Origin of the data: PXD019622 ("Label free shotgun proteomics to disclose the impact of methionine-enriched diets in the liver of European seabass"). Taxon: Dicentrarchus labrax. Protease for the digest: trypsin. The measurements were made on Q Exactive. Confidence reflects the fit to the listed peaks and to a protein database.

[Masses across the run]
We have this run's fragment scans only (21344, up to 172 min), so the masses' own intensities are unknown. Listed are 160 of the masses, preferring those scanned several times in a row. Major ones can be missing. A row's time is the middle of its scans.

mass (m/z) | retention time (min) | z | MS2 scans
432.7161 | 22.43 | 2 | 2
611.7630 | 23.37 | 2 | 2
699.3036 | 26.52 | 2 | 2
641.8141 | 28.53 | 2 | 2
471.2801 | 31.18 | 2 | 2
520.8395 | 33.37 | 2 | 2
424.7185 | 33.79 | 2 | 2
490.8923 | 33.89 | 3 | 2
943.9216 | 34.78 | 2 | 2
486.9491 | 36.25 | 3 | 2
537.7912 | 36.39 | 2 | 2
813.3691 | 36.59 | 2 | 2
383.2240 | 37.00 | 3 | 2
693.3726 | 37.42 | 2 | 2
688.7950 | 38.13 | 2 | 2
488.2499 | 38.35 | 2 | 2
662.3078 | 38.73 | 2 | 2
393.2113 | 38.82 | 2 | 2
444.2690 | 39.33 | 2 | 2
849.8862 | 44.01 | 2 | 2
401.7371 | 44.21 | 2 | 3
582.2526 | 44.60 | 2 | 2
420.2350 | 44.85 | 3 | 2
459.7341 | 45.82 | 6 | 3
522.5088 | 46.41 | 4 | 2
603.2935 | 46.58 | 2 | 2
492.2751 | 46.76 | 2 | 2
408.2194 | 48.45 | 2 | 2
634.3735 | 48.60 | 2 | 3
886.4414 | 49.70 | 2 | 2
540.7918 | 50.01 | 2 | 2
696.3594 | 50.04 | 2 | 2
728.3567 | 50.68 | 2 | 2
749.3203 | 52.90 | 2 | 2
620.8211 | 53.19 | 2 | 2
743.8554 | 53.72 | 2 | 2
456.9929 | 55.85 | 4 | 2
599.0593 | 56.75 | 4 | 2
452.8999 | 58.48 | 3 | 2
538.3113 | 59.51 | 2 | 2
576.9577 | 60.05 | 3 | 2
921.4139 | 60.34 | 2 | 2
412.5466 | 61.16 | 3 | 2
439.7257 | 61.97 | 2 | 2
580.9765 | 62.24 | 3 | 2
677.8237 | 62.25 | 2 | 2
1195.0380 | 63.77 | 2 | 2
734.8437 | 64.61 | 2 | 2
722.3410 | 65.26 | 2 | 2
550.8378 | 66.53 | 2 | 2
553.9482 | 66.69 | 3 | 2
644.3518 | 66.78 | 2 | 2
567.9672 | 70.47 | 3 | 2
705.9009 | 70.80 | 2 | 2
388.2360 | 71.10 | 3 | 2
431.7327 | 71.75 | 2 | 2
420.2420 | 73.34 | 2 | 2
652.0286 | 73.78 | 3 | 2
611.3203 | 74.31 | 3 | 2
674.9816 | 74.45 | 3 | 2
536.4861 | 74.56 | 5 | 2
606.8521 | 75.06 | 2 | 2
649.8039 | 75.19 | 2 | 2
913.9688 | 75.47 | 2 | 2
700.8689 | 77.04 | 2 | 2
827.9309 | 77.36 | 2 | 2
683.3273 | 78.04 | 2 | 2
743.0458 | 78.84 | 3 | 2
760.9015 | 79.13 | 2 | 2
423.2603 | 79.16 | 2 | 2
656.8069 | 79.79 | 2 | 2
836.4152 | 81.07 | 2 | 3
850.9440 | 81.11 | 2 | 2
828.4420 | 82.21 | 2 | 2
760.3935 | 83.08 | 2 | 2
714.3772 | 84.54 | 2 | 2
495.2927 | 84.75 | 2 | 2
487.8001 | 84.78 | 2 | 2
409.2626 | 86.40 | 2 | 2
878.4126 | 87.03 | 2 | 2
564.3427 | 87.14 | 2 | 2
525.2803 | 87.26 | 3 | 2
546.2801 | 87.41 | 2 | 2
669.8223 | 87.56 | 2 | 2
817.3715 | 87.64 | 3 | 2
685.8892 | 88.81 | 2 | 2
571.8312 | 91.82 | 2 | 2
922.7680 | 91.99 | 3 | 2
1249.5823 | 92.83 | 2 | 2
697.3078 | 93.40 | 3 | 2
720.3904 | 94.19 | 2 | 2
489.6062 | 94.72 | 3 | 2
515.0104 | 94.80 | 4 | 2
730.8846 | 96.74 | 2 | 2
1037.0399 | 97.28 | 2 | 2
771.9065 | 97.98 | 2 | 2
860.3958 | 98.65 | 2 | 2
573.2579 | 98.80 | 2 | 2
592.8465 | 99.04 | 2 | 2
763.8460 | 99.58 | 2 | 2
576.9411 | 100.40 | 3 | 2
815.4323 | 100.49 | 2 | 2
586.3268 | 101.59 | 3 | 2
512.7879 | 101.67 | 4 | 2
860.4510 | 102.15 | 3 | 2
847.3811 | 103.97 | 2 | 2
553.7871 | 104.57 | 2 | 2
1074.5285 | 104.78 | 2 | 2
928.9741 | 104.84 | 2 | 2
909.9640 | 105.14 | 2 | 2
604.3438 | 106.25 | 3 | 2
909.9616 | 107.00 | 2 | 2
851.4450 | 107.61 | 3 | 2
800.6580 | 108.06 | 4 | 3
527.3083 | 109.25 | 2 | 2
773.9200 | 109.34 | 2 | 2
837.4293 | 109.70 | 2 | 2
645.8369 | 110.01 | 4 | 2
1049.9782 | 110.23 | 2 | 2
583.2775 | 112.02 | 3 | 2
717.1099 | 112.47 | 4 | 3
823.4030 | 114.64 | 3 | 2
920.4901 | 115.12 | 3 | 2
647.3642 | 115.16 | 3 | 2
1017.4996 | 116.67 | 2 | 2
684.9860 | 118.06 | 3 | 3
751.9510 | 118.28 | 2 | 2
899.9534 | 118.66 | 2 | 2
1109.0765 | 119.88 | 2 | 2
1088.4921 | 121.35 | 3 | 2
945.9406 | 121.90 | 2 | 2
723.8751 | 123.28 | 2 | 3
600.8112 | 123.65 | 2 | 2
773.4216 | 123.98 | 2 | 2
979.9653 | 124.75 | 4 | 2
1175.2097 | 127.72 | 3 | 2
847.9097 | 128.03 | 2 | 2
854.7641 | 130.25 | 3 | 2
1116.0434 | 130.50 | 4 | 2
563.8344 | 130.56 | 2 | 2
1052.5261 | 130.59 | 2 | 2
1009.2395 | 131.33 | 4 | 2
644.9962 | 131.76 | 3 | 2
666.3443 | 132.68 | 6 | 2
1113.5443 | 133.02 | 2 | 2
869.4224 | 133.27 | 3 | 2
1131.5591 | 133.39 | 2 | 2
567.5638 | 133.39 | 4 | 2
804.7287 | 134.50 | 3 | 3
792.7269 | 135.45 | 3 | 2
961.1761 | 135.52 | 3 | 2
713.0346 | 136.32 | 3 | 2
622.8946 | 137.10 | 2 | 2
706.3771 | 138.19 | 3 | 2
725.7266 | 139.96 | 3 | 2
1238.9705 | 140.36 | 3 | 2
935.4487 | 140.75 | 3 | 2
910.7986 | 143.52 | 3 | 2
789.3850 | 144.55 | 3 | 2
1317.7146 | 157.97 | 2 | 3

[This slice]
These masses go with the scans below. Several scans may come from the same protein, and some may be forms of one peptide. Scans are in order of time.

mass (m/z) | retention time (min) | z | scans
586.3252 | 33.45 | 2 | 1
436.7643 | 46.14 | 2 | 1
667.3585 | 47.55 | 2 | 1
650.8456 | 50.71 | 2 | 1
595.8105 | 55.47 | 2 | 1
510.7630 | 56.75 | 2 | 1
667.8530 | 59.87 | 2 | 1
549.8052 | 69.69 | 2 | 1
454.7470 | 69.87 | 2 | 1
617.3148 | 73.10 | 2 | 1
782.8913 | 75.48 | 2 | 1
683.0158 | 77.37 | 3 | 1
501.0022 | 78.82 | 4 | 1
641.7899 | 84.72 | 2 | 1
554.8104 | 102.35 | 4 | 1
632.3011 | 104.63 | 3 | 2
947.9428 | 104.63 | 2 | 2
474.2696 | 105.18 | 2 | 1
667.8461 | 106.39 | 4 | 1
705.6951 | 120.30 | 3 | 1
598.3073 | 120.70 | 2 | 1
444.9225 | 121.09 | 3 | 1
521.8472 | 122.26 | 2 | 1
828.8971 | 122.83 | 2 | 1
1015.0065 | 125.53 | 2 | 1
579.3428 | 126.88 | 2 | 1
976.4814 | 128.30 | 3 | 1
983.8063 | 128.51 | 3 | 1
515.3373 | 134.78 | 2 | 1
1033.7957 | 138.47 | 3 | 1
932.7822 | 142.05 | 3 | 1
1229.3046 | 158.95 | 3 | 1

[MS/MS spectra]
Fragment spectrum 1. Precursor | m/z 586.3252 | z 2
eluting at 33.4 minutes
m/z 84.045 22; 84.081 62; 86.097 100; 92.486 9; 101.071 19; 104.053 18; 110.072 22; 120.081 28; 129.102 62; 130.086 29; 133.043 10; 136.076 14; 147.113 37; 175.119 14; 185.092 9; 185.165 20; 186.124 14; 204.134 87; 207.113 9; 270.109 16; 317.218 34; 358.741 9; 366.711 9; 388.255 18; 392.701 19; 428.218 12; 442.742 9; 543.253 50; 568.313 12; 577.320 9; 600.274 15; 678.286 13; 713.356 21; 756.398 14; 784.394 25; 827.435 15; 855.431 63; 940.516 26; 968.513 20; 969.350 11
Putative IDs: {"RAEAN(deam)GLAALGK": 0.95}
Protein: Fructose-bisphosphate aldolase (A0A8C4F577)
Matched peaks: 147.113 = y1; 204.134 = y2; 317.218 = y3; 388.255 = y4; 543.253 = b5; 600.274 = b6; 713.356 = b7; 784.394 = b8; 392.701 = b8^2+; 855.431 = b9; 968.513 = b10; 129.102 = y1-18; 130.086 = y1-17; 186.124 = y2-18; 756.398 = a8; 827.435 = a9; 940.516 = a10; 577.320 = parent-18^2+; 84.045 = E-18 immonium; 84.081 = K-17 immonium; 86.097 = L/I immonium

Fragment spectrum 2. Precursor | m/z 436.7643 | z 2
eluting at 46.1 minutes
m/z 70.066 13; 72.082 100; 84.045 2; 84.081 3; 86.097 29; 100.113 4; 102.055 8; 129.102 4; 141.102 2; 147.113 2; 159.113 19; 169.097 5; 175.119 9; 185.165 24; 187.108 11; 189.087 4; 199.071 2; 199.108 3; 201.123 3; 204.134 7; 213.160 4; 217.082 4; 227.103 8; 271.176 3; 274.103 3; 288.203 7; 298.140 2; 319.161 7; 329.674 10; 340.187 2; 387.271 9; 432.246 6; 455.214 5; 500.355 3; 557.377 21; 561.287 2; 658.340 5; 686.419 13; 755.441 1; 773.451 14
Putative IDs: {"VSEGLVLR": 0.99}
Protein: Delta(14)-sterol reductase TM7SF2 (A0A8C4I4B1)
Matched peaks: 175.119 = y1; 288.203 = y2; 387.271 = y3; 500.355 = y4; 557.377 = y5; 686.419 = y6; 773.451 = y7; 187.108 = b2; 271.176 = y2-17; 755.441 = y7-18; 169.097 = b2-18; 298.140 = b3-18; 159.113 = a2; 185.165 = internal-LV-28; 189.087 = internal-SE-28; 199.071 = internal-SE-18; 213.160 = internal-LV; 217.082 = internal-SE; 274.103 = internal-SEG; 72.082 = V immonium; 84.045 = E-18 immonium; 86.097 = L/I immonium; 102.055 = E immonium

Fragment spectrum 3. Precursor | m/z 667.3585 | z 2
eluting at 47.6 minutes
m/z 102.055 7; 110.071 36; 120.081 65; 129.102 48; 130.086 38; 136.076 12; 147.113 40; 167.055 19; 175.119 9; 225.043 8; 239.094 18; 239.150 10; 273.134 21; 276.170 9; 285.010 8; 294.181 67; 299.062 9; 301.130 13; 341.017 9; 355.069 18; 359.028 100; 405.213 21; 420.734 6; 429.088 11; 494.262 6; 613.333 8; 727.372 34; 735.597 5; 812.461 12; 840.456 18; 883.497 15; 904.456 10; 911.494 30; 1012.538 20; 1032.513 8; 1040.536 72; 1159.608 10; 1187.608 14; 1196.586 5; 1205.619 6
Putative IDs: {"VREVENLAEFK": 0.99}
Protein: Thioredoxin (LOC127379178, A0A8C4ED52)
Matched peaks: 147.113 = y1; 294.181 = y2; 494.262 = y4; 613.333 = b5; 727.372 = b6; 840.456 = b7; 420.734 = b7^2+; 911.494 = b8; 1040.536 = b9; 1187.608 = b10; 129.102 = y1-18; 130.086 = y1-17; 276.170 = y2-18; 405.213 = y3-18; 239.150 = b2-17; 812.461 = a7; 883.497 = a8; 1012.538 = a9; 1159.608 = a10; 102.055 = E immonium; 120.081 = F immonium

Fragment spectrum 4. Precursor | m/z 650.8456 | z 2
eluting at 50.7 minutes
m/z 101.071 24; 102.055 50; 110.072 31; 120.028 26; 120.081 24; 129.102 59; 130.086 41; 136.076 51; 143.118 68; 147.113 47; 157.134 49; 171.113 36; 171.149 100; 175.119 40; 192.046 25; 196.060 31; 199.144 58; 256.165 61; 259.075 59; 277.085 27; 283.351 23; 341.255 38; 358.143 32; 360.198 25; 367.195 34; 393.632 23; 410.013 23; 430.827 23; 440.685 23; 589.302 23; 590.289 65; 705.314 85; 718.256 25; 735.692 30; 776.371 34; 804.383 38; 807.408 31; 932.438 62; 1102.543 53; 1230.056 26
Putative IDs: {"VVGIQVDTEGAGR": 0.99}
Protein: DNA replication licensing factor MCM5 (mcm5, A0A8C4IS48)
Matched peaks: 175.119 = y1; 360.198 = y4; 590.289 = y6; 705.314 = y7; 804.383 = y8; 932.438 = y9; 1102.543 = y11; 199.144 = b2; 256.165 = b3; 171.149 = a2; 101.071 = Q immonium; 102.055 = E immonium

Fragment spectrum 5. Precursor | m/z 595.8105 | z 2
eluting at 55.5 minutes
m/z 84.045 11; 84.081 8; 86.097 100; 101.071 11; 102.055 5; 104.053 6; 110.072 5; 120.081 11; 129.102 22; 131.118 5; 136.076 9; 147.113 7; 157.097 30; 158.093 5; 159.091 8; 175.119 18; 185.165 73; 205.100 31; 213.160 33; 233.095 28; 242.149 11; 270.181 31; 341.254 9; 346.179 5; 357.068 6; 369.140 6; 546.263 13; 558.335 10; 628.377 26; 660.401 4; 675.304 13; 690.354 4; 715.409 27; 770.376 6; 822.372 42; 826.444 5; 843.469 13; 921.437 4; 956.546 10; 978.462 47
Putative IDs: {"LVGVFENQER": 0.99}
Protein: diphosphoinositol-polyphosphate diphosphatase (nudt3b, A0A8C4E644)
Matched peaks: 175.119 = y1; 546.263 = y4; 675.304 = y5; 822.372 = y6; 921.437 = y7; 978.462 = y8; 213.160 = b2; 270.181 = b3; 158.093 = y1-17; 185.165 = a2; 129.102 = internal-VG-28; 157.097 = internal-VG; 84.045 = E-18 immonium; 86.097 = L/I immonium; 101.071 = Q immonium; 102.055 = E immonium; 120.081 = F immonium

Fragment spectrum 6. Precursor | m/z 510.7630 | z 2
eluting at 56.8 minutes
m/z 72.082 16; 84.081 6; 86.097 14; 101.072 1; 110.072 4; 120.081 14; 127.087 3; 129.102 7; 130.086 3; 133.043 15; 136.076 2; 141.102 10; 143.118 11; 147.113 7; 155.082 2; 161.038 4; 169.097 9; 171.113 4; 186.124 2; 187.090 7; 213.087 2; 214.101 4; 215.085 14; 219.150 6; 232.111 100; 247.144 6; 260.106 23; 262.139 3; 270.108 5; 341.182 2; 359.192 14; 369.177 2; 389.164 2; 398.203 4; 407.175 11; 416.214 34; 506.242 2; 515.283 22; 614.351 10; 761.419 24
Putative IDs: {"C(cam)VFVVGPDK": 0.99}
Protein: Peroxiredoxin-6 (prdx6, A0A8P4KPD6)
Matched peaks: 147.113 = y1; 262.139 = y2; 359.192 = y3; 416.214 = y4; 515.283 = y5; 614.351 = y6; 761.419 = y7; 260.106 = b2; 407.175 = b3; 506.242 = b4; 129.102 = y1-18; 130.086 = y1-17; 341.182 = y3-18; 398.203 = y4-18; 389.164 = b3-18; 133.043 = a1; 232.111 = a2; 127.087 = internal-GP-28; 155.082 = internal-GP; 213.087 = internal-PD; 219.150 = internal-VF-28; 247.144 = internal-VF; 270.108 = internal-GPD; 369.177 = internal-VGPD; 72.082 = V immonium; 84.081 = K-17 immonium; 120.081 = F immonium

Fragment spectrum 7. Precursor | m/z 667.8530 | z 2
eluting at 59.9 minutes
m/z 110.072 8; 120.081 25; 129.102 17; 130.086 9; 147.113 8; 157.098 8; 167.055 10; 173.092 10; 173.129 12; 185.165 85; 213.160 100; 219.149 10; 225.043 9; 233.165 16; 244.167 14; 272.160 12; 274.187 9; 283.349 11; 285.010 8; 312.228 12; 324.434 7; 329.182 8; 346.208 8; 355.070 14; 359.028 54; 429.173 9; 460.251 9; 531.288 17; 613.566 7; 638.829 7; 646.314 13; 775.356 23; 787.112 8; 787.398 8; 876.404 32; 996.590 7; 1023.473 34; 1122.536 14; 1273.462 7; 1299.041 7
Putative IDs: {"VLVFTEDANQAK": 0.99}
Protein: Large ribosomal subunit protein uL1m (mrpl1, A0A8C4EPM5)
Matched peaks: 147.113 = y1; 346.208 = y3; 460.251 = y4; 531.288 = y5; 646.314 = y6; 775.356 = y7; 876.404 = y8; 1023.473 = y9; 1122.536 = y10; 213.160 = b2; 312.228 = b3; 129.102 = y1-18; 130.086 = y1-17; 329.182 = y3-17; 185.165 = a2; 429.173 = internal-DANQ; 120.081 = F immonium

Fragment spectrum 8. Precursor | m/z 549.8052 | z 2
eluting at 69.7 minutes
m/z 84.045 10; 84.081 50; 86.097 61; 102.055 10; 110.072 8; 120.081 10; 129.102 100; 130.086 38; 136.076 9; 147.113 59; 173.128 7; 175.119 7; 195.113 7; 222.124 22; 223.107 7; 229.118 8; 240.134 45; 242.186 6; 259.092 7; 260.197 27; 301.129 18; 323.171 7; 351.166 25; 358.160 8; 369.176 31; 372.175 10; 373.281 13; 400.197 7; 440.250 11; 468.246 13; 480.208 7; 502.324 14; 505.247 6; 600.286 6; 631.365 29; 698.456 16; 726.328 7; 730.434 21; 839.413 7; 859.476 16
Putative IDs: {"(pyro)-QKEVEELIK": 0.99}
Protein: Proteasome subunit alpha type (LOC127351141, A0A8C4I413)
Matched peaks: 147.113 = y1; 260.197 = y2; 373.281 = y3; 502.324 = y4; 631.365 = y5; 730.434 = y6; 859.476 = y7; 240.134 = b2; 369.176 = b3; 468.246 = b4; 726.328 = b6; 839.413 = b7; 129.102 = y1-18; 130.086 = y1-17; 242.186 = y2-18; 222.124 = b2-18; 223.107 = b2-17; 351.166 = b3-18; 84.045 = a1; 440.250 = a4; 229.118 = internal-EV; 259.092 = internal-EE; 358.160 = internal-EVE; 372.175 = internal-EEL; 84.081 = K-17 immonium; 86.097 = L/I immonium; 102.055 = E immonium

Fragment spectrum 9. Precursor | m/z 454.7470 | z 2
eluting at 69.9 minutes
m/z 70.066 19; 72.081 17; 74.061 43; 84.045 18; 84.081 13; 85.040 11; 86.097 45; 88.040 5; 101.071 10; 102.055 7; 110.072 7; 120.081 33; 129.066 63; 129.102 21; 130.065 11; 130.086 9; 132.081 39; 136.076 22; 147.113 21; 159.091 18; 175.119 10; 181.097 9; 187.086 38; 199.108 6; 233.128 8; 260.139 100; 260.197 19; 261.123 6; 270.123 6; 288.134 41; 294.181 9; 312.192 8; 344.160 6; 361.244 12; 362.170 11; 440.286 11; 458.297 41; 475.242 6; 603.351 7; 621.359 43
Putative IDs: {"TWYPTLK": 0.99}
Protein: Translocator protein (tspo, A0A8P4GKR2)
Matched peaks: 147.113 = y1; 260.197 = y2; 361.244 = y3; 458.297 = y4; 621.359 = y5; 288.134 = b2; 129.102 = y1-18; 130.086 = y1-17; 440.286 = y4-18; 603.351 = y5-18; 270.123 = b2-18; 74.061 = a1; 260.139 = a2; 181.097 = internal-PT-18; 199.108 = internal-PT; 233.128 = internal-YP-28; 261.123 = internal-YP; 294.181 = internal-PTL-18; 312.192 = internal-PTL; 344.160 = internal-YPT-18; 362.170 = internal-YPT; 70.066 = P immonium; 84.081 = K-17 immonium; 86.097 = L/I immonium; 136.076 = Y immonium; 159.091 = W immonium

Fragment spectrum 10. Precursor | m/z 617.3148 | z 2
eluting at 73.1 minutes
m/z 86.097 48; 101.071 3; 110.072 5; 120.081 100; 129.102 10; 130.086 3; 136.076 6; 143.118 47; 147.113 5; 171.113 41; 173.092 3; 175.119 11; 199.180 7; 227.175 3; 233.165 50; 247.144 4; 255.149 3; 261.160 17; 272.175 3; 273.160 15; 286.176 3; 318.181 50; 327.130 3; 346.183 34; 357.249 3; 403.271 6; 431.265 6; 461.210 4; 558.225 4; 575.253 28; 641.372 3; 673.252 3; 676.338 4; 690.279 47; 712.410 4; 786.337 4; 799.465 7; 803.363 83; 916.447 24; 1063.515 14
Putative IDs: {"AVFILDNDGNR": 0.99}
Protein: Coatomer subunit zeta (copz2, A0A8C4INY9)
Matched peaks: 175.119 = y1; 346.183 = y3; 461.210 = y4; 575.253 = y5; 690.279 = y6; 803.363 = y7; 916.447 = y8; 1063.515 = y9; 171.113 = b2; 318.181 = b3; 431.265 = b4; 558.225 = y5-17; 673.252 = y6-17; 786.337 = y7-17; 143.118 = a2; 403.271 = a4; 199.180 = internal-IL-28; 227.175 = internal-IL; 233.165 = internal-FI-28; 247.144 = internal-VF; 261.160 = internal-FI; 86.097 = L/I immonium; 120.081 = F immonium

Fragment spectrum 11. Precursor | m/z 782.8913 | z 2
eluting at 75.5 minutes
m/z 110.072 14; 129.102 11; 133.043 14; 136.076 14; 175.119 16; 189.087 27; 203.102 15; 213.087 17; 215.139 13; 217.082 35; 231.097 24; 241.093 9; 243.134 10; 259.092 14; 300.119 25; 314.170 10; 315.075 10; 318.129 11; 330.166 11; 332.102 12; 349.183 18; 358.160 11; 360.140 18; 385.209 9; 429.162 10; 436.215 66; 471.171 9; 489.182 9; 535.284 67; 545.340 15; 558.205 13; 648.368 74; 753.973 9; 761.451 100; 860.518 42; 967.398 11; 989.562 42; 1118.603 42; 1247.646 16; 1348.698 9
Putative IDs: {"SETEEEVLLVSSSR": 0.99}
Protein: diphosphoinositol-polyphosphate diphosphatase (nudt3b, A0A8C4E644)
Matched peaks: 175.119 = y1; 349.183 = y3; 436.215 = y4; 535.284 = y5; 648.368 = y6; 761.451 = y7; 860.518 = y8; 989.562 = y9; 1118.603 = y10; 1247.646 = y11; 1348.698 = y12; 217.082 = b2; 318.129 = b3; 300.119 = b3-18; 429.162 = b4-18; 558.205 = b5-18; 189.087 = a2; 203.102 = internal-ET-28; 213.087 = internal-ET-18; 231.097 = internal-ET; 259.092 = internal-EE; 358.160 = internal-EEV; 360.140 = internal-ETE; 489.182 = internal-ETEE

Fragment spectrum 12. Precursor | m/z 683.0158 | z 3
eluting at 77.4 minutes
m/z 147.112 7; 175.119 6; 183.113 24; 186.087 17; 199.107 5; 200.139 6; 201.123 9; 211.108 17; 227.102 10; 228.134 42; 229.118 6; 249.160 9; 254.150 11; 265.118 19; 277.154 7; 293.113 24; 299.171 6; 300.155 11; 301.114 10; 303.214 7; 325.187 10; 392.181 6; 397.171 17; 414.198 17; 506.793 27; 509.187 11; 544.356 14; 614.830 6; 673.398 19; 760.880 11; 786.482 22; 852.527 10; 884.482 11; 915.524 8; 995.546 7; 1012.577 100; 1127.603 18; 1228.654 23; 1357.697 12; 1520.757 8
Putative IDs: {"LNADIYETDPELEQIRK": 0.99}
Protein: Acireductone dioxygenase (ADI1, A0A8C4EKU5)
Matched peaks: 147.112 = y1; 303.214 = y2; 544.356 = y4; 673.398 = y5; 786.482 = y6; 915.524 = y7; 1012.577 = y8; 506.793 = y8^2+; 1127.603 = y9; 1228.654 = y10; 614.830 = y10^2+; 1357.697 = y11; 1520.757 = y12; 760.880 = y12^2+; 228.134 = b2; 299.171 = b3; 414.198 = b4; 995.546 = y8-17; 211.108 = b2-17; 397.171 = b4-17; 200.139 = a2; 186.087 = internal-NA; 199.107 = internal-PE-28; 201.123 = internal-DI-28; 227.102 = internal-PE; 229.118 = internal-DI; 249.160 = internal-IY-28; 265.118 = internal-YE-28; 277.154 = internal-IY; 293.113 = internal-YE; 300.155 = internal-ADI; 301.114 = internal-NAD; 392.181 = internal-DIY; 509.187 = internal-YETD

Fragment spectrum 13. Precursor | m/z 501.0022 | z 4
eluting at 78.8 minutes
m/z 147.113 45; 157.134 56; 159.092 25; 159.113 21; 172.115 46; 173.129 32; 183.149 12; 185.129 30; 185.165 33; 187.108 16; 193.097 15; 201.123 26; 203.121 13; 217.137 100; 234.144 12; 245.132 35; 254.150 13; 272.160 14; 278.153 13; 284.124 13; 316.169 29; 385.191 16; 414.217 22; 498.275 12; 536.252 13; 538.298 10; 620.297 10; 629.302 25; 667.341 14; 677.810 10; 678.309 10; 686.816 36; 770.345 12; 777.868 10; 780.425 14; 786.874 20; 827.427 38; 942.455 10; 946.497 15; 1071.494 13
Putative IDs: {"MIALSIDSVEDHRNWSK": 0.99}
Protein: Peroxiredoxin-6 (prdx6, A0A8P4KPD6)
Matched peaks: 147.113 = y1; 234.144 = y2; 827.427 = y6; 414.217 = y6^2+; 942.455 = y7; 1071.494 = y8; 536.252 = y8^2+; 629.302 = y10^2+; 686.816 = y11^2+; 786.874 = y13^2+; 245.132 = b2; 316.169 = b3; 620.297 = y10-18^2+; 677.810 = y11-18^2+; 678.309 = y11-17^2+; 777.868 = y13-18^2+; 498.275 = b5-18; 217.137 = a2; 157.134 = internal-IA-28; 159.113 = internal-SV-28; 173.129 = internal-LS-28; 185.129 = internal-IA; 187.108 = internal-SV; 201.123 = internal-LS; 254.150 = internal-ALS-18; 272.160 = internal-ALS; 159.092 = W immonium

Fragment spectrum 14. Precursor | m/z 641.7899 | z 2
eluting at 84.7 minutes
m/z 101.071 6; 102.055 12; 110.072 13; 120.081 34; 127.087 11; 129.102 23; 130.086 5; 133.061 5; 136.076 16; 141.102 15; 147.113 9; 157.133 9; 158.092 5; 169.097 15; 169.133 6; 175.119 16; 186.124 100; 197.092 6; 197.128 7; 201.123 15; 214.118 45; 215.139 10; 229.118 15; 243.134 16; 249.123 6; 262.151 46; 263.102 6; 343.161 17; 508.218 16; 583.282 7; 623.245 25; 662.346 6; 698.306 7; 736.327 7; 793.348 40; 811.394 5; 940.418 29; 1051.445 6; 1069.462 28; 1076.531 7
Putative IDs: {"NVEFGIDMDSR": 0.99}
Protein: ATP-binding cassette sub-family F member 1 (abcf1, A0A8P4KAD4)
Matched peaks: 175.119 = y1; 262.151 = y2; 508.218 = y4; 623.245 = y5; 736.327 = y6; 793.348 = y7; 940.418 = y8; 1069.462 = y9; 214.118 = b2; 343.161 = b3; 158.092 = y1-17; 1051.445 = y9-18; 197.092 = b2-17; 186.124 = a2; 201.123 = internal-VE-28; 229.118 = internal-VE; 102.055 = E immonium; 120.081 = F immonium

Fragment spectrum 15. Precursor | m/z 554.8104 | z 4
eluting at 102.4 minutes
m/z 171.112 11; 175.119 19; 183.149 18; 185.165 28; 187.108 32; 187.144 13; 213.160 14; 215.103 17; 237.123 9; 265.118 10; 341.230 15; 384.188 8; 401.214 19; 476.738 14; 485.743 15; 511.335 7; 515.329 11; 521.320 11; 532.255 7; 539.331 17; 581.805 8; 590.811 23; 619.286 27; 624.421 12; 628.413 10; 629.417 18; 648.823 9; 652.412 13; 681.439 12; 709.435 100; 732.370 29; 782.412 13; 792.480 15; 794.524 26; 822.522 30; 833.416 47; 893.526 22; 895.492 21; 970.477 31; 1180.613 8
Putative IDs: {"ALRPTLGIVDPLHTLSMPER": 0.99}
Protein: Hydroxyacid-oxoacid transhydrogenase, mitochondrial (adhfe1, A0A8P4GFW0)
Matched peaks: 175.119 = y1; 401.214 = y3; 532.255 = y4; 619.286 = y5; 732.370 = y6; 833.416 = y7; 970.477 = y8; 485.743 = y8^2+; 1180.613 = y10; 590.811 = y10^2+; 341.230 = b3; 539.331 = b5; 652.412 = b6; 709.435 = b7; 822.522 = b8; 384.188 = y3-17; 476.738 = y8-18^2+; 581.805 = y10-18^2+; 521.320 = b5-18; 511.335 = a5; 624.421 = a6; 681.439 = a7; 794.524 = a8; 171.112 = internal-LG; 185.165 = internal-IV-28; 187.108 = internal-VD-28; 213.160 = internal-IV; 215.103 = internal-VD

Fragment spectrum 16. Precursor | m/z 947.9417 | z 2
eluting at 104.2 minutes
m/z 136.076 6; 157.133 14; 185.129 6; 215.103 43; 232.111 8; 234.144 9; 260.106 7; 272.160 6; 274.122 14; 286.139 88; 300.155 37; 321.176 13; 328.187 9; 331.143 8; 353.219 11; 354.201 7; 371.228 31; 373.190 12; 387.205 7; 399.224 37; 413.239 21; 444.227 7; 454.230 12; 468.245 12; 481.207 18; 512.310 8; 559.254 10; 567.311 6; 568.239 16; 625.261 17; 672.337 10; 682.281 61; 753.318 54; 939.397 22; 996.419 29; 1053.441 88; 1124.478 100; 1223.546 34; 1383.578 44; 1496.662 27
Putative IDs: {"VDAILC(cam)VAGGWAGGSC(cam)SSK": 0.99}
Protein: Dihydropteridine reductase (A0A8C4FEM5)
Matched peaks: 234.144 = y2; 321.176 = y3; 481.207 = y4; 568.239 = y5; 625.261 = y6; 682.281 = y7; 753.318 = y8; 939.397 = y9; 996.419 = y10; 1053.441 = y11; 1124.478 = y12; 1223.546 = y13; 1383.578 = y14; 1496.662 = y15; 215.103 = b2; 286.139 = b3; 399.224 = b4; 512.310 = b5; 672.337 = b6; 371.228 = a4; 157.133 = internal-AI-28; 185.129 = internal-AI; 232.111 = internal-C(cam)V-28; 260.106 = internal-C(cam)V; 274.122 = internal-LC(cam); 300.155 = internal-DAI; 331.143 = internal-C(cam)VA; 373.190 = internal-LC(cam)V; 387.205 = internal-ILC(cam); 413.239 = internal-DAIL; 444.227 = internal-LC(cam)VA

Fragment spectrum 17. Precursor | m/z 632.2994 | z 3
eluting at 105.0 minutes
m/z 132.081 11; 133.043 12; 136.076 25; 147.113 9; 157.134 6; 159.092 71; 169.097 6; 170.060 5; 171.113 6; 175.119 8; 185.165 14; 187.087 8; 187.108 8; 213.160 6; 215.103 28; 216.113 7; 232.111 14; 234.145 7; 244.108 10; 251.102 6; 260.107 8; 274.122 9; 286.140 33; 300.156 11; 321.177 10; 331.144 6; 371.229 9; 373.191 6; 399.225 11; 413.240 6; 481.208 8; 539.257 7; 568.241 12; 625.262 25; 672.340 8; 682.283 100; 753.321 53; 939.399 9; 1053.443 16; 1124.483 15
The same neutral mass as scan 16, at another charge. Recurring here: scan 16's y4, y5, y6, y7, y8, y9, y11 and y12.
Putative IDs: {"VDAILC(cam)VAGGWAGGSC(cam)SSK": 0.99}
Protein: Dihydropteridine reductase (A0A8C4FEM5)
Matched peaks: 147.113 = y1; 234.145 = y2; 321.177 = y3; 481.208 = y4; 568.241 = y5; 625.262 = y6; 682.283 = y7; 753.321 = y8; 939.399 = y9; 1053.443 = y11; 1124.483 = y12; 215.103 = b2; 286.140 = b3; 399.225 = b4; 672.340 = b6; 187.108 = a2; 371.229 = a4; 171.113 = internal-VA; 216.113 = internal-GW-28; 232.111 = internal-C(cam)V-28; 244.108 = internal-GW; 260.107 = internal-C(cam)V; 274.122 = internal-LC(cam); 300.156 = internal-DAI; 331.144 = internal-C(cam)VA; 373.191 = internal-LC(cam)V; 413.240 = internal-DAIL; 133.043 = C(cam) immonium; 159.092 = W immonium

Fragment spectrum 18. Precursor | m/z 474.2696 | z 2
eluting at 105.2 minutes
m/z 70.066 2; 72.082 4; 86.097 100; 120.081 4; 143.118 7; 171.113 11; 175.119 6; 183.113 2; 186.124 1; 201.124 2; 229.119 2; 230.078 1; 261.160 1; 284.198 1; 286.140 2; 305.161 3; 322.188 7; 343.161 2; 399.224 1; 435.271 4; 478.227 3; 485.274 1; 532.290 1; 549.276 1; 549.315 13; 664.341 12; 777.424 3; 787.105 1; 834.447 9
Putative IDs: {"LGLDNIFR": 0.99}
Protein: Uncharacterized protein (A0A8C4DYG6)
Matched peaks: 175.119 = y1; 322.188 = y2; 435.271 = y3; 549.315 = y4; 664.341 = y5; 777.424 = y6; 834.447 = y7; 171.113 = b2; 284.198 = b3; 399.224 = b4; 305.161 = y2-17; 532.290 = y4-17; 143.118 = a2; 201.124 = internal-LD-28; 229.119 = internal-LD; 230.078 = internal-DN; 261.160 = internal-IF; 286.140 = internal-GLD; 343.161 = internal-LDN; 86.097 = L/I immonium; 120.081 = F immonium

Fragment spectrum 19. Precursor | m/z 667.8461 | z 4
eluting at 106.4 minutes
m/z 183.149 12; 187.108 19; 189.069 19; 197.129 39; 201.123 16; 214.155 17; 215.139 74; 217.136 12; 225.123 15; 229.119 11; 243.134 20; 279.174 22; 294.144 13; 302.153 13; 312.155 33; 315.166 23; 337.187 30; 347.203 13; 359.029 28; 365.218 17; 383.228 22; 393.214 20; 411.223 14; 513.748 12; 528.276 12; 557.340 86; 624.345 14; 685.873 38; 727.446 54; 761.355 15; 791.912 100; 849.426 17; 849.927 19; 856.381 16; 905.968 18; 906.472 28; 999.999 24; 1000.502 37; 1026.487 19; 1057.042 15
Putative IDs: {"ELSVQLGMLDPDERDKDGLPLTAR": 0.90}
Protein: Peroxiredoxin-6 (prdx6, A0A8P4KPD6)
Matched peaks: 347.203 = y3; 557.340 = y5; 279.174 = y5^2+; 727.446 = y7; 685.873 = y12^2+; 791.912 = y14^2+; 528.276 = y14^3+; 849.426 = y15^2+; 905.968 = y16^2+; 999.999 = y18^2+; 243.134 = b2; 225.123 = b2-18; 312.155 = b3-18; 411.223 = b4-18; 215.139 = a2; 187.108 = internal-SV; 189.069 = internal-GM; 201.123 = internal-LS; 229.119 = internal-LD; 302.153 = internal-LGM; 315.166 = internal-SVQ; 383.228 = internal-PLTA; 849.927 = y15^2+ iso1; 906.472 = y16^2+ iso1; 1000.502 = y18^2+ iso1

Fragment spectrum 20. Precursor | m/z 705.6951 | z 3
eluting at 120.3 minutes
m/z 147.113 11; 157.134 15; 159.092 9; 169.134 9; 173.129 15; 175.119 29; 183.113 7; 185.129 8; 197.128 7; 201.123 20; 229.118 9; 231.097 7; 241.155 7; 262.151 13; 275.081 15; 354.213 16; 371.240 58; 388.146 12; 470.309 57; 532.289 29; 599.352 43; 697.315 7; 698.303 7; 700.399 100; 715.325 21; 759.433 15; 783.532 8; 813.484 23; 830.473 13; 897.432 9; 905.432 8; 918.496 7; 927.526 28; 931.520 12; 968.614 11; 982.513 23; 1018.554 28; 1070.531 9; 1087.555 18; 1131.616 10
Putative IDs: {"ISGNEVDLSLC(cam)NLTEVPVR": 0.99}
Protein: Leucine-rich repeat-containing protein 59 (lrrc59, A0A8P4G9U0)
Matched peaks: 175.119 = y1; 371.240 = y3; 470.309 = y4; 599.352 = y5; 700.399 = y6; 813.484 = y7; 927.526 = y8; 1087.555 = y9; 201.123 = b2; 715.325 = b7; 354.213 = y3-17; 1070.531 = y9-17; 183.113 = b2-18; 697.315 = b7-18; 698.303 = b7-17; 897.432 = b9-18; 173.129 = a2; 169.134 = internal-VP-28; 197.128 = internal-VP; 229.118 = internal-EV; 231.097 = internal-TE; 275.081 = internal-C(cam)N; 388.146 = internal-SGNE

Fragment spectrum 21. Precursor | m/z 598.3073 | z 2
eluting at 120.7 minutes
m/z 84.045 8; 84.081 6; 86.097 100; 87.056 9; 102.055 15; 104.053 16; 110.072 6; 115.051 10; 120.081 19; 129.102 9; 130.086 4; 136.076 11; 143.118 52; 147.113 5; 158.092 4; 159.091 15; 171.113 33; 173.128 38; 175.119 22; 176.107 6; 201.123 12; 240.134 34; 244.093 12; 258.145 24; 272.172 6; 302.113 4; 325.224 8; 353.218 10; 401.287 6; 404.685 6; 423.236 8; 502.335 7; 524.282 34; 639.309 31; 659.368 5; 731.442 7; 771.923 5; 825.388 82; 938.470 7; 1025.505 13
Putative IDs: {"GLSIWDTFTR": 0.99}
Protein: Klotho (kl, A0A8C4GQZ4)
Matched peaks: 175.119 = y1; 423.236 = y3; 524.282 = y4; 639.309 = y5; 825.388 = y6; 938.470 = y7; 1025.505 = y8; 171.113 = b2; 258.145 = b3; 158.092 = y1-17; 404.685 = y6-17^2+; 240.134 = b3-18; 353.218 = b4-18; 143.118 = a2; 173.128 = internal-LS-28; 201.123 = internal-LS; 302.113 = internal-WD; 86.097 = L/I immonium; 120.081 = F immonium; 159.091 = W immonium

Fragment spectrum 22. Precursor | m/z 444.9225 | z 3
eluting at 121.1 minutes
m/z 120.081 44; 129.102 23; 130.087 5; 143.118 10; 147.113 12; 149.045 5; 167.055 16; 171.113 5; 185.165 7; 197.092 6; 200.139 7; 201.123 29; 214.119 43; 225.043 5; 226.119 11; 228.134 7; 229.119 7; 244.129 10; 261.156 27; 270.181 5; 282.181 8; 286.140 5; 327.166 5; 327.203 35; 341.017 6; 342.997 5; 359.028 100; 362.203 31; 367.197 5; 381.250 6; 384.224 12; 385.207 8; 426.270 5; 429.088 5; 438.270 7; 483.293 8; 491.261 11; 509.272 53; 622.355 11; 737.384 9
Putative IDs: {"VNLVGIDIFTNK": 0.99}
Protein: Eukaryotic translation initiation factor 5A (A0A8C4F0L8)
Matched peaks: 147.113 = y1; 261.156 = y2; 362.203 = y3; 509.272 = y4; 622.355 = y5; 737.384 = y6; 214.119 = b2; 327.203 = b3; 426.270 = b4; 483.293 = b5; 129.102 = y1-18; 130.087 = y1-17; 244.129 = y2-17; 491.261 = y4-18; 197.092 = b2-17; 143.118 = internal-GI-28; 171.113 = internal-GI; 200.139 = internal-NL-28; 201.123 = internal-ID-28; 228.134 = internal-NL; 229.119 = internal-ID; 270.181 = internal-LVG; 286.140 = internal-GID; 384.224 = internal-NLVG; 385.207 = internal-VGID; 120.081 = F immonium

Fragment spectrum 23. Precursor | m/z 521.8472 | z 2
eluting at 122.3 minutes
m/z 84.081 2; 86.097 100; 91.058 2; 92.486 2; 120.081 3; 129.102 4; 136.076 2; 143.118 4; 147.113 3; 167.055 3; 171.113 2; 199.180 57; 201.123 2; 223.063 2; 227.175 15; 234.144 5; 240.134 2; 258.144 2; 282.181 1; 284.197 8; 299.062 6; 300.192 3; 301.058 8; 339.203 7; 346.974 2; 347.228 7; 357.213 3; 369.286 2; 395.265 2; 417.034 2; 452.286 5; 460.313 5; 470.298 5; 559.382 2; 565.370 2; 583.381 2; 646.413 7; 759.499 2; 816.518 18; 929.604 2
Putative IDs: {"LLGLSVLLSK": 0.99}
Protein: Vacuolar protein-sorting-associated protein 36 (vps36, A0A8C4H505)
Matched peaks: 147.113 = y1; 234.144 = y2; 347.228 = y3; 460.313 = y4; 559.382 = y5; 646.413 = y6; 759.499 = y7; 816.518 = y8; 929.604 = y9; 227.175 = b2; 284.197 = b3; 583.381 = b6; 129.102 = y1-18; 565.370 = b6-18; 199.180 = a2; 143.118 = internal-LG-28; 171.113 = internal-LG; 201.123 = internal-LS; 240.134 = internal-GLS-18; 258.144 = internal-GLS; 282.181 = internal-LSV-18; 300.192 = internal-LSV; 357.213 = internal-GLSV; 84.081 = K-17 immonium; 86.097 = L/I immonium

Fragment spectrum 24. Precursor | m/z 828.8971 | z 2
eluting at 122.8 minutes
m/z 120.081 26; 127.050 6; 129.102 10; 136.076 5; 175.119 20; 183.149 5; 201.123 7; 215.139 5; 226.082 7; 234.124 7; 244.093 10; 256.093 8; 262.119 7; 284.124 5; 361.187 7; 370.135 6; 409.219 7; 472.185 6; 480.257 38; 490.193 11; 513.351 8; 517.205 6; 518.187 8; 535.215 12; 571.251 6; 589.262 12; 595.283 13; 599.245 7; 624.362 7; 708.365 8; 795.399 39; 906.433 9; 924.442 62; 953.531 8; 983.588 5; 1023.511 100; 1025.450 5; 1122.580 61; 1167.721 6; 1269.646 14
Putative IDs: {"GSENFVVESLDASFR": 0.99}
Protein: Translocon-associated protein subunit alpha (A0A8P4KQ96)
Matched peaks: 175.119 = y1; 409.219 = y3; 480.257 = y4; 595.283 = y5; 708.365 = y6; 795.399 = y7; 924.442 = y8; 1023.511 = y9; 1122.580 = y10; 1269.646 = y11; 535.215 = b5; 906.433 = y8-18; 127.050 = b2-18; 256.093 = b3-18; 370.135 = b4-18; 517.205 = b5-18; 518.187 = b5-17; 201.123 = internal-SL; 226.082 = internal-EN-18; 234.124 = internal-NF-28; 244.093 = internal-EN; 262.119 = internal-NF; 361.187 = internal-NFV; 120.081 = F immonium

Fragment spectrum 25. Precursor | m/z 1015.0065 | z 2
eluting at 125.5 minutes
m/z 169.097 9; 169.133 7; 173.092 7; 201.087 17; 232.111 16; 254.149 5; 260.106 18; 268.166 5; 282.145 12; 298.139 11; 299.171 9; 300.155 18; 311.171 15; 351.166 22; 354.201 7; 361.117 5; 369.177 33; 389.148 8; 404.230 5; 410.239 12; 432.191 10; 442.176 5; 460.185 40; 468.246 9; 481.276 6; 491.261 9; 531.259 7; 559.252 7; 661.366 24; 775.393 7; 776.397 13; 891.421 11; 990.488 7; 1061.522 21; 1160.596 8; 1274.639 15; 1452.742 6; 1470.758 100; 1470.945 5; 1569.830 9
Putative IDs: {"EAVC(cam)VPVNVAVDDGLSWAK": 0.99}
Protein: Leucine-rich repeat-containing protein 59 (lrrc59, A0A8P4G9U0)
Matched peaks: 404.230 = y3; 491.261 = y4; 661.366 = y6; 776.397 = y7; 891.421 = y8; 990.488 = y9; 1061.522 = y10; 1160.596 = y11; 1274.639 = y12; 1470.758 = y14; 1569.830 = y15; 201.087 = b2; 300.155 = b3; 460.185 = b4; 559.252 = b5; 1452.742 = y14-18; 282.145 = b3-18; 442.176 = b4-18; 173.092 = a2; 432.191 = a4; 531.259 = a5; 232.111 = internal-VC(cam)-28; 260.106 = internal-VC(cam); 311.171 = internal-PVN; 410.239 = internal-VPVN; 481.276 = internal-PVNVA

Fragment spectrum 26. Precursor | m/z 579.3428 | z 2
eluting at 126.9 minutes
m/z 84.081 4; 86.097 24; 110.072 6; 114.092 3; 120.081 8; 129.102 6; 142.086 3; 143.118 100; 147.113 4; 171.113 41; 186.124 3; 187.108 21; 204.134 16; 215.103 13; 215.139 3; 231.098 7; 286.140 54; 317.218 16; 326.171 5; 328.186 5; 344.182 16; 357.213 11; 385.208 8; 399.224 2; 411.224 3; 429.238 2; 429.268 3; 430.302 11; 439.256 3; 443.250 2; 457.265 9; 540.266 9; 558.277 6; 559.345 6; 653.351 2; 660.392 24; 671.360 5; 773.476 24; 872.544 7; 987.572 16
Putative IDs: {"AVDVITELLGK": 0.99}
Protein: Secernin 3 (scrn3, A0A8C4IXU8)
Matched peaks: 147.113 = y1; 204.134 = y2; 317.218 = y3; 430.302 = y4; 559.345 = y5; 660.392 = y6; 773.476 = y7; 872.544 = y8; 987.572 = y9; 171.113 = b2; 286.140 = b3; 385.208 = b4; 129.102 = y1-18; 186.124 = y2-18; 187.108 = y2-17; 143.118 = a2; 357.213 = a4; 215.103 = internal-VD; 215.139 = internal-IT; 231.098 = internal-TE; 326.171 = internal-ITE-18; 328.186 = internal-DVI; 344.182 = internal-ITE; 443.250 = internal-VITE; 457.265 = internal-ITEL; 84.081 = K-17 immonium; 86.097 = L/I immonium

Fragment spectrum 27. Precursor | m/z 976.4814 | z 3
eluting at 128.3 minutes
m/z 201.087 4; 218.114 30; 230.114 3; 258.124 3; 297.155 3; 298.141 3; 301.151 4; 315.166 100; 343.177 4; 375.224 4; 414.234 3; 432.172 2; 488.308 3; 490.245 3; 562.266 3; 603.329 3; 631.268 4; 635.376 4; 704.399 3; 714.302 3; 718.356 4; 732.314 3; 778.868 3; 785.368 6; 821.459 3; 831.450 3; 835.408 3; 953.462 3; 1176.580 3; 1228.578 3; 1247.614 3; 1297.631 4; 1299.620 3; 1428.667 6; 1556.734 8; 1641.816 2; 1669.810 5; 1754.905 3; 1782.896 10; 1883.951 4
Putative IDs: {"WAAGENRPASGSLMQLLTSGGETQAVPAQ": 0.90}
Protein: Dihydropteridine reductase (A0A8C4FEM5)
Matched peaks: 218.114 = y2; 315.166 = y3; 414.234 = y4; 258.124 = b2; 785.368 = b7; 953.462 = b9; 1297.631 = b13; 1428.667 = b14; 1556.734 = b15; 778.868 = b15^2+; 1669.810 = b16; 835.408 = b16^2+; 1782.896 = b17; 1883.951 = b18; 201.087 = y2-17; 297.155 = y3-18; 298.141 = y3-17; 1641.816 = a16; 1754.905 = a17; 230.114 = internal-TQ; 301.151 = internal-TQA

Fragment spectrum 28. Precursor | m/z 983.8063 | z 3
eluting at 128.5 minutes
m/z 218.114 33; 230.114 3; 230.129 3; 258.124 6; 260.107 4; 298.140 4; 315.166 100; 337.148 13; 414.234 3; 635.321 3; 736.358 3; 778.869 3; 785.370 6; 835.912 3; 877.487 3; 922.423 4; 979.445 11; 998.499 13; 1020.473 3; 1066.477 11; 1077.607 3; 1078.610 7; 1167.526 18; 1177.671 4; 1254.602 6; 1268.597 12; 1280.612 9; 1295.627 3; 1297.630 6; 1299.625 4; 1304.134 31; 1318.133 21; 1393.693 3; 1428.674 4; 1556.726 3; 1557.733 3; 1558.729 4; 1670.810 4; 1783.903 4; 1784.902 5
Putative IDs: unidentified

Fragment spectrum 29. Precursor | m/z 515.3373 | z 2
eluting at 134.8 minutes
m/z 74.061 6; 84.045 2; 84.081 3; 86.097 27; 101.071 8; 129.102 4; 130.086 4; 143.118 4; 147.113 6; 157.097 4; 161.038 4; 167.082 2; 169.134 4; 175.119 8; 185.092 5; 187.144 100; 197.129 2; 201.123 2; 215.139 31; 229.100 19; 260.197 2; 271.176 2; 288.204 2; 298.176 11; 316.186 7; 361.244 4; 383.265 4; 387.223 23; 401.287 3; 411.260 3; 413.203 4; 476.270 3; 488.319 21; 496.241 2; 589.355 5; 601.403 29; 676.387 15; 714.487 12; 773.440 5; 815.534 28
Putative IDs: {"TLTLLSLLR": 0.99}
Protein: Small nuclear ribonucleoprotein polypeptide A' (snrpa1, A0A8C4F7Y4)
Matched peaks: 175.119 = y1; 288.204 = y2; 401.287 = y3; 488.319 = y4; 601.403 = y5; 714.487 = y6; 815.534 = y7; 215.139 = b2; 316.186 = b3; 271.176 = y2-17; 197.129 = b2-18; 298.176 = b3-18; 411.260 = b4-18; 74.061 = a1; 187.144 = a2; 201.123 = internal-LS; 86.097 = L/I immonium

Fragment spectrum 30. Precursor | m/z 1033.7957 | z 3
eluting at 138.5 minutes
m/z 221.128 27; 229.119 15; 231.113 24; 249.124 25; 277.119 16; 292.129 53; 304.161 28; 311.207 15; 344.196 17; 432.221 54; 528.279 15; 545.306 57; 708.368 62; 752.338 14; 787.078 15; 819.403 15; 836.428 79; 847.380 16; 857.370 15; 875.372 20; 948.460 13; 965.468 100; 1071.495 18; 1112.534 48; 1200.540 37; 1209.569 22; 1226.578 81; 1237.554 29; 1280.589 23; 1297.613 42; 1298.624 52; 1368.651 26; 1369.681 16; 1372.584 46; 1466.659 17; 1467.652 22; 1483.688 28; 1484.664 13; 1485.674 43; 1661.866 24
Putative IDs: {"FTLDC(cam)THPVEDGIMDAANFEQYLQER": 0.99}
Protein: Large ribosomal subunit protein eL22 (RL22, E6ZGH1)
Matched peaks: 304.161 = y2; 432.221 = y3; 545.306 = y4; 708.368 = y5; 836.428 = y6; 965.468 = y7; 1112.534 = y8; 1226.578 = y9; 1297.613 = y10; 1368.651 = y11; 1483.688 = y12; 249.124 = b2; 875.372 = b7; 1071.495 = b9; 1200.540 = b10; 1372.584 = b12; 1485.674 = b13; 528.279 = y4-17; 819.403 = y6-17; 1280.589 = y10-17; 1466.659 = y12-17; 231.113 = b2-18; 344.196 = b3-18; 857.370 = b7-18; 1467.652 = b13-18; 221.128 = a2; 847.380 = a7; 229.119 = internal-LD; 277.119 = internal-FE; 292.129 = internal-QY; 1298.624 = y10 iso1

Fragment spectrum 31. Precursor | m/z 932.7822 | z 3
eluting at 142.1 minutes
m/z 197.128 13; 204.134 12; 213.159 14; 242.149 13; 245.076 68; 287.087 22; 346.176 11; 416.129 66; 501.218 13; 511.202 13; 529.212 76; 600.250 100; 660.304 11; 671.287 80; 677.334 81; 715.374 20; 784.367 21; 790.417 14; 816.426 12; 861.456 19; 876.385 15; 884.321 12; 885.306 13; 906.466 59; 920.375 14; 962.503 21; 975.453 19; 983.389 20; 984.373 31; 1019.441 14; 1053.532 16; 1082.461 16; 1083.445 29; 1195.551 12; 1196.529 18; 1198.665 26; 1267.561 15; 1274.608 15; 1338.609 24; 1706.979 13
Putative IDs: {"VAANSGFDVLC(cam)HALESYTALPYNQR": 0.60}
Protein: Hydroxyacid-oxoacid transhydrogenase, mitochondrial (adhfe1, A0A8P4GFW0), if the peptide is right
Matched peaks: 677.334 = y5; 790.417 = y6; 861.456 = y7; 962.503 = y8; 242.149 = b3; 660.304 = y5-17; 784.367 = b15-17^2+

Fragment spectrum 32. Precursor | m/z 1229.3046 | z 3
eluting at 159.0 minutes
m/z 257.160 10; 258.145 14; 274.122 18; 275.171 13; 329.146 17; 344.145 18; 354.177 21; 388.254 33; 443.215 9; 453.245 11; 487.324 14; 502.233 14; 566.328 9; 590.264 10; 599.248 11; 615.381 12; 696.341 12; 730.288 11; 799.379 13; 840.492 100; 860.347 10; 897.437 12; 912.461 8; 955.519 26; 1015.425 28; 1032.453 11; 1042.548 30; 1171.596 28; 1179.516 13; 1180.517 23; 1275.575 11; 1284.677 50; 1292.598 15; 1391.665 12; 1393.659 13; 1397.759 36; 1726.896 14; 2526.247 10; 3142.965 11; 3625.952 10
Putative IDs: {"C(cam)LLDNMEGVFLVVDEIIDGGVILESDPQQVLQK": 0.90}
Protein: Coatomer subunit zeta (copz2, A0A8C4INY9)
Matched peaks: 275.171 = y2; 388.254 = y3; 487.324 = y4; 615.381 = y5; 840.492 = y7; 955.519 = y8; 1042.548 = y9; 1171.596 = y10; 1284.677 = y11; 1397.759 = y12; 274.122 = b2; 502.233 = b4; 1032.453 = b9; 1179.516 = b10; 1292.598 = b11; 1391.665 = b12; 257.160 = y2-18; 258.145 = y2-17; 599.248 = b5-17; 730.288 = b6-17; 1015.425 = b9-17; 1275.575 = b11-17; 329.146 = internal-DGGV; 344.145 = internal-VDE; 354.177 = internal-PQQ; 443.215 = internal-VVDE; 453.245 = internal-PQQV; 566.328 = internal-PQQVL

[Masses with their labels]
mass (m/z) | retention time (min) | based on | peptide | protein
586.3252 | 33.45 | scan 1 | RAEAN(deam)GLAALGK | Fructose-bisphosphate aldolase (A0A8C4F577)
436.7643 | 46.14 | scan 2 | VSEGLVLR | Delta(14)-sterol reductase TM7SF2 (A0A8C4I4B1)
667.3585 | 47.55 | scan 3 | VREVENLAEFK | Thioredoxin (A0A8C4ED52)
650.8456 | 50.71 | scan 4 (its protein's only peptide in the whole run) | VVGIQVDTEGAGR | mcm5 (rests on one peptide)
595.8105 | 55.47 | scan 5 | LVGVFENQER | nudt3b
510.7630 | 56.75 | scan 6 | C(cam)VFVVGPDK | prdx6
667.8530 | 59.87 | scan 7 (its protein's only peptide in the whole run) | VLVFTEDANQAK | mrpl1 (rests on one peptide)
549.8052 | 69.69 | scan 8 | (pyro)-QKEVEELIK | Proteasome subunit alpha type (A0A8C4I413)
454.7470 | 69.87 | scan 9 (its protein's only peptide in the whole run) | TWYPTLK | tspo (rests on one peptide)
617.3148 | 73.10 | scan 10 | AVFILDNDGNR | copz2
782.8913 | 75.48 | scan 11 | SETEEEVLLVSSSR | nudt3b
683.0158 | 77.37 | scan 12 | LNADIYETDPELEQIRK | ADI1
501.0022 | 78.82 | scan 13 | MIALSIDSVEDHRNWSK | prdx6
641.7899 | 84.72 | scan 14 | NVEFGIDMDSR | abcf1
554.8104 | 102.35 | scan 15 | ALRPTLGIVDPLHTLSMPER | adhfe1
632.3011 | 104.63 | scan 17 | VDAILC(cam)VAGGWAGGSC(cam)SSK | Dihydropteridine reductase (A0A8C4FEM5)
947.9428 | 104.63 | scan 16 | VDAILC(cam)VAGGWAGGSC(cam)SSK | Dihydropteridine reductase (A0A8C4FEM5)
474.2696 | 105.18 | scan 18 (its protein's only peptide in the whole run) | LGLDNIFR | Uncharacterized protein (A0A8C4DYG6) (rests on one peptide)
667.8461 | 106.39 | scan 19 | ELSVQLGMLDPDERDKDGLPLTAR | prdx6
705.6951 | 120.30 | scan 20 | ISGNEVDLSLC(cam)NLTEVPVR | lrrc59
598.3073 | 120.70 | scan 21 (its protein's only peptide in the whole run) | GLSIWDTFTR | Klotho (A0A8C4GQZ4) (rests on one peptide)
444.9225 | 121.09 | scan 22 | VNLVGIDIFTNK | Eukaryotic translation initiation factor 5A (A0A8C4F0L8)
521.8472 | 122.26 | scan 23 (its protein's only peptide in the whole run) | LLGLSVLLSK | vps36 (rests on one peptide)
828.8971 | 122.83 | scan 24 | GSENFVVESLDASFR | Translocon-associated protein subunit alpha (A0A8P4KQ96)
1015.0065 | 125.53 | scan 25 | EAVC(cam)VPVNVAVDDGLSWAK | lrrc59
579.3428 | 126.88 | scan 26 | AVDVITELLGK | scrn3
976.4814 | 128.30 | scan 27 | WAAGENRPASGSLMQLLTSGGETQAVPAQ | Dihydropteridine reductase (A0A8C4FEM5)
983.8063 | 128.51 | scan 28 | unknown | -
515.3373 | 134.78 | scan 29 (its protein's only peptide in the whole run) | TLTLLSLLR | snrpa1 (rests on one peptide)
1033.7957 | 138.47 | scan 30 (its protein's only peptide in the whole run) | FTLDC(cam)THPVEDGIMDAANFEQYLQER | RL22 (rests on one peptide)
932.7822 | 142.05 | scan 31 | VAANSGFDVLC(cam)HALESYTALPYNQR (uncertain) | adhfe1, if the peptide is right
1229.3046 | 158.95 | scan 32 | C(cam)LLDNMEGVFLVVDEIIDGGVILESDPQQVLQK | copz2

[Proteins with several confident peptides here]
- Scans 5 and 11: 2 peptides of diphosphoinositol-polyphosphate diphosphatase (nudt3b, A0A8C4E644). These scans cover residues 28-41 and 80-89 of its 189 residues.
- Scans 6, 13 and 19: 3 peptides of Peroxiredoxin-6 (prdx6, A0A8P4KPD6). These scans cover residues 67-83 and 107-139 of its 221 residues.
- Scans 10 and 32: 2 peptides of Coatomer subunit zeta (copz2, A0A8C4INY9). These scans cover residues 15-25 and 114-146 of its 189 residues.
- Scans 16, 17 and 27: 2 peptides of Dihydropteridine reductase (A0A8C4FEM5). These scans cover residues 74-92 and 209-237 of its 237 residues.
- Scans 20 and 25: 2 peptides of Leucine-rich repeat-containing protein 59 (lrrc59, A0A8P4G9U0). These scans cover residues 14-32 and 276-294 of its 323 residues.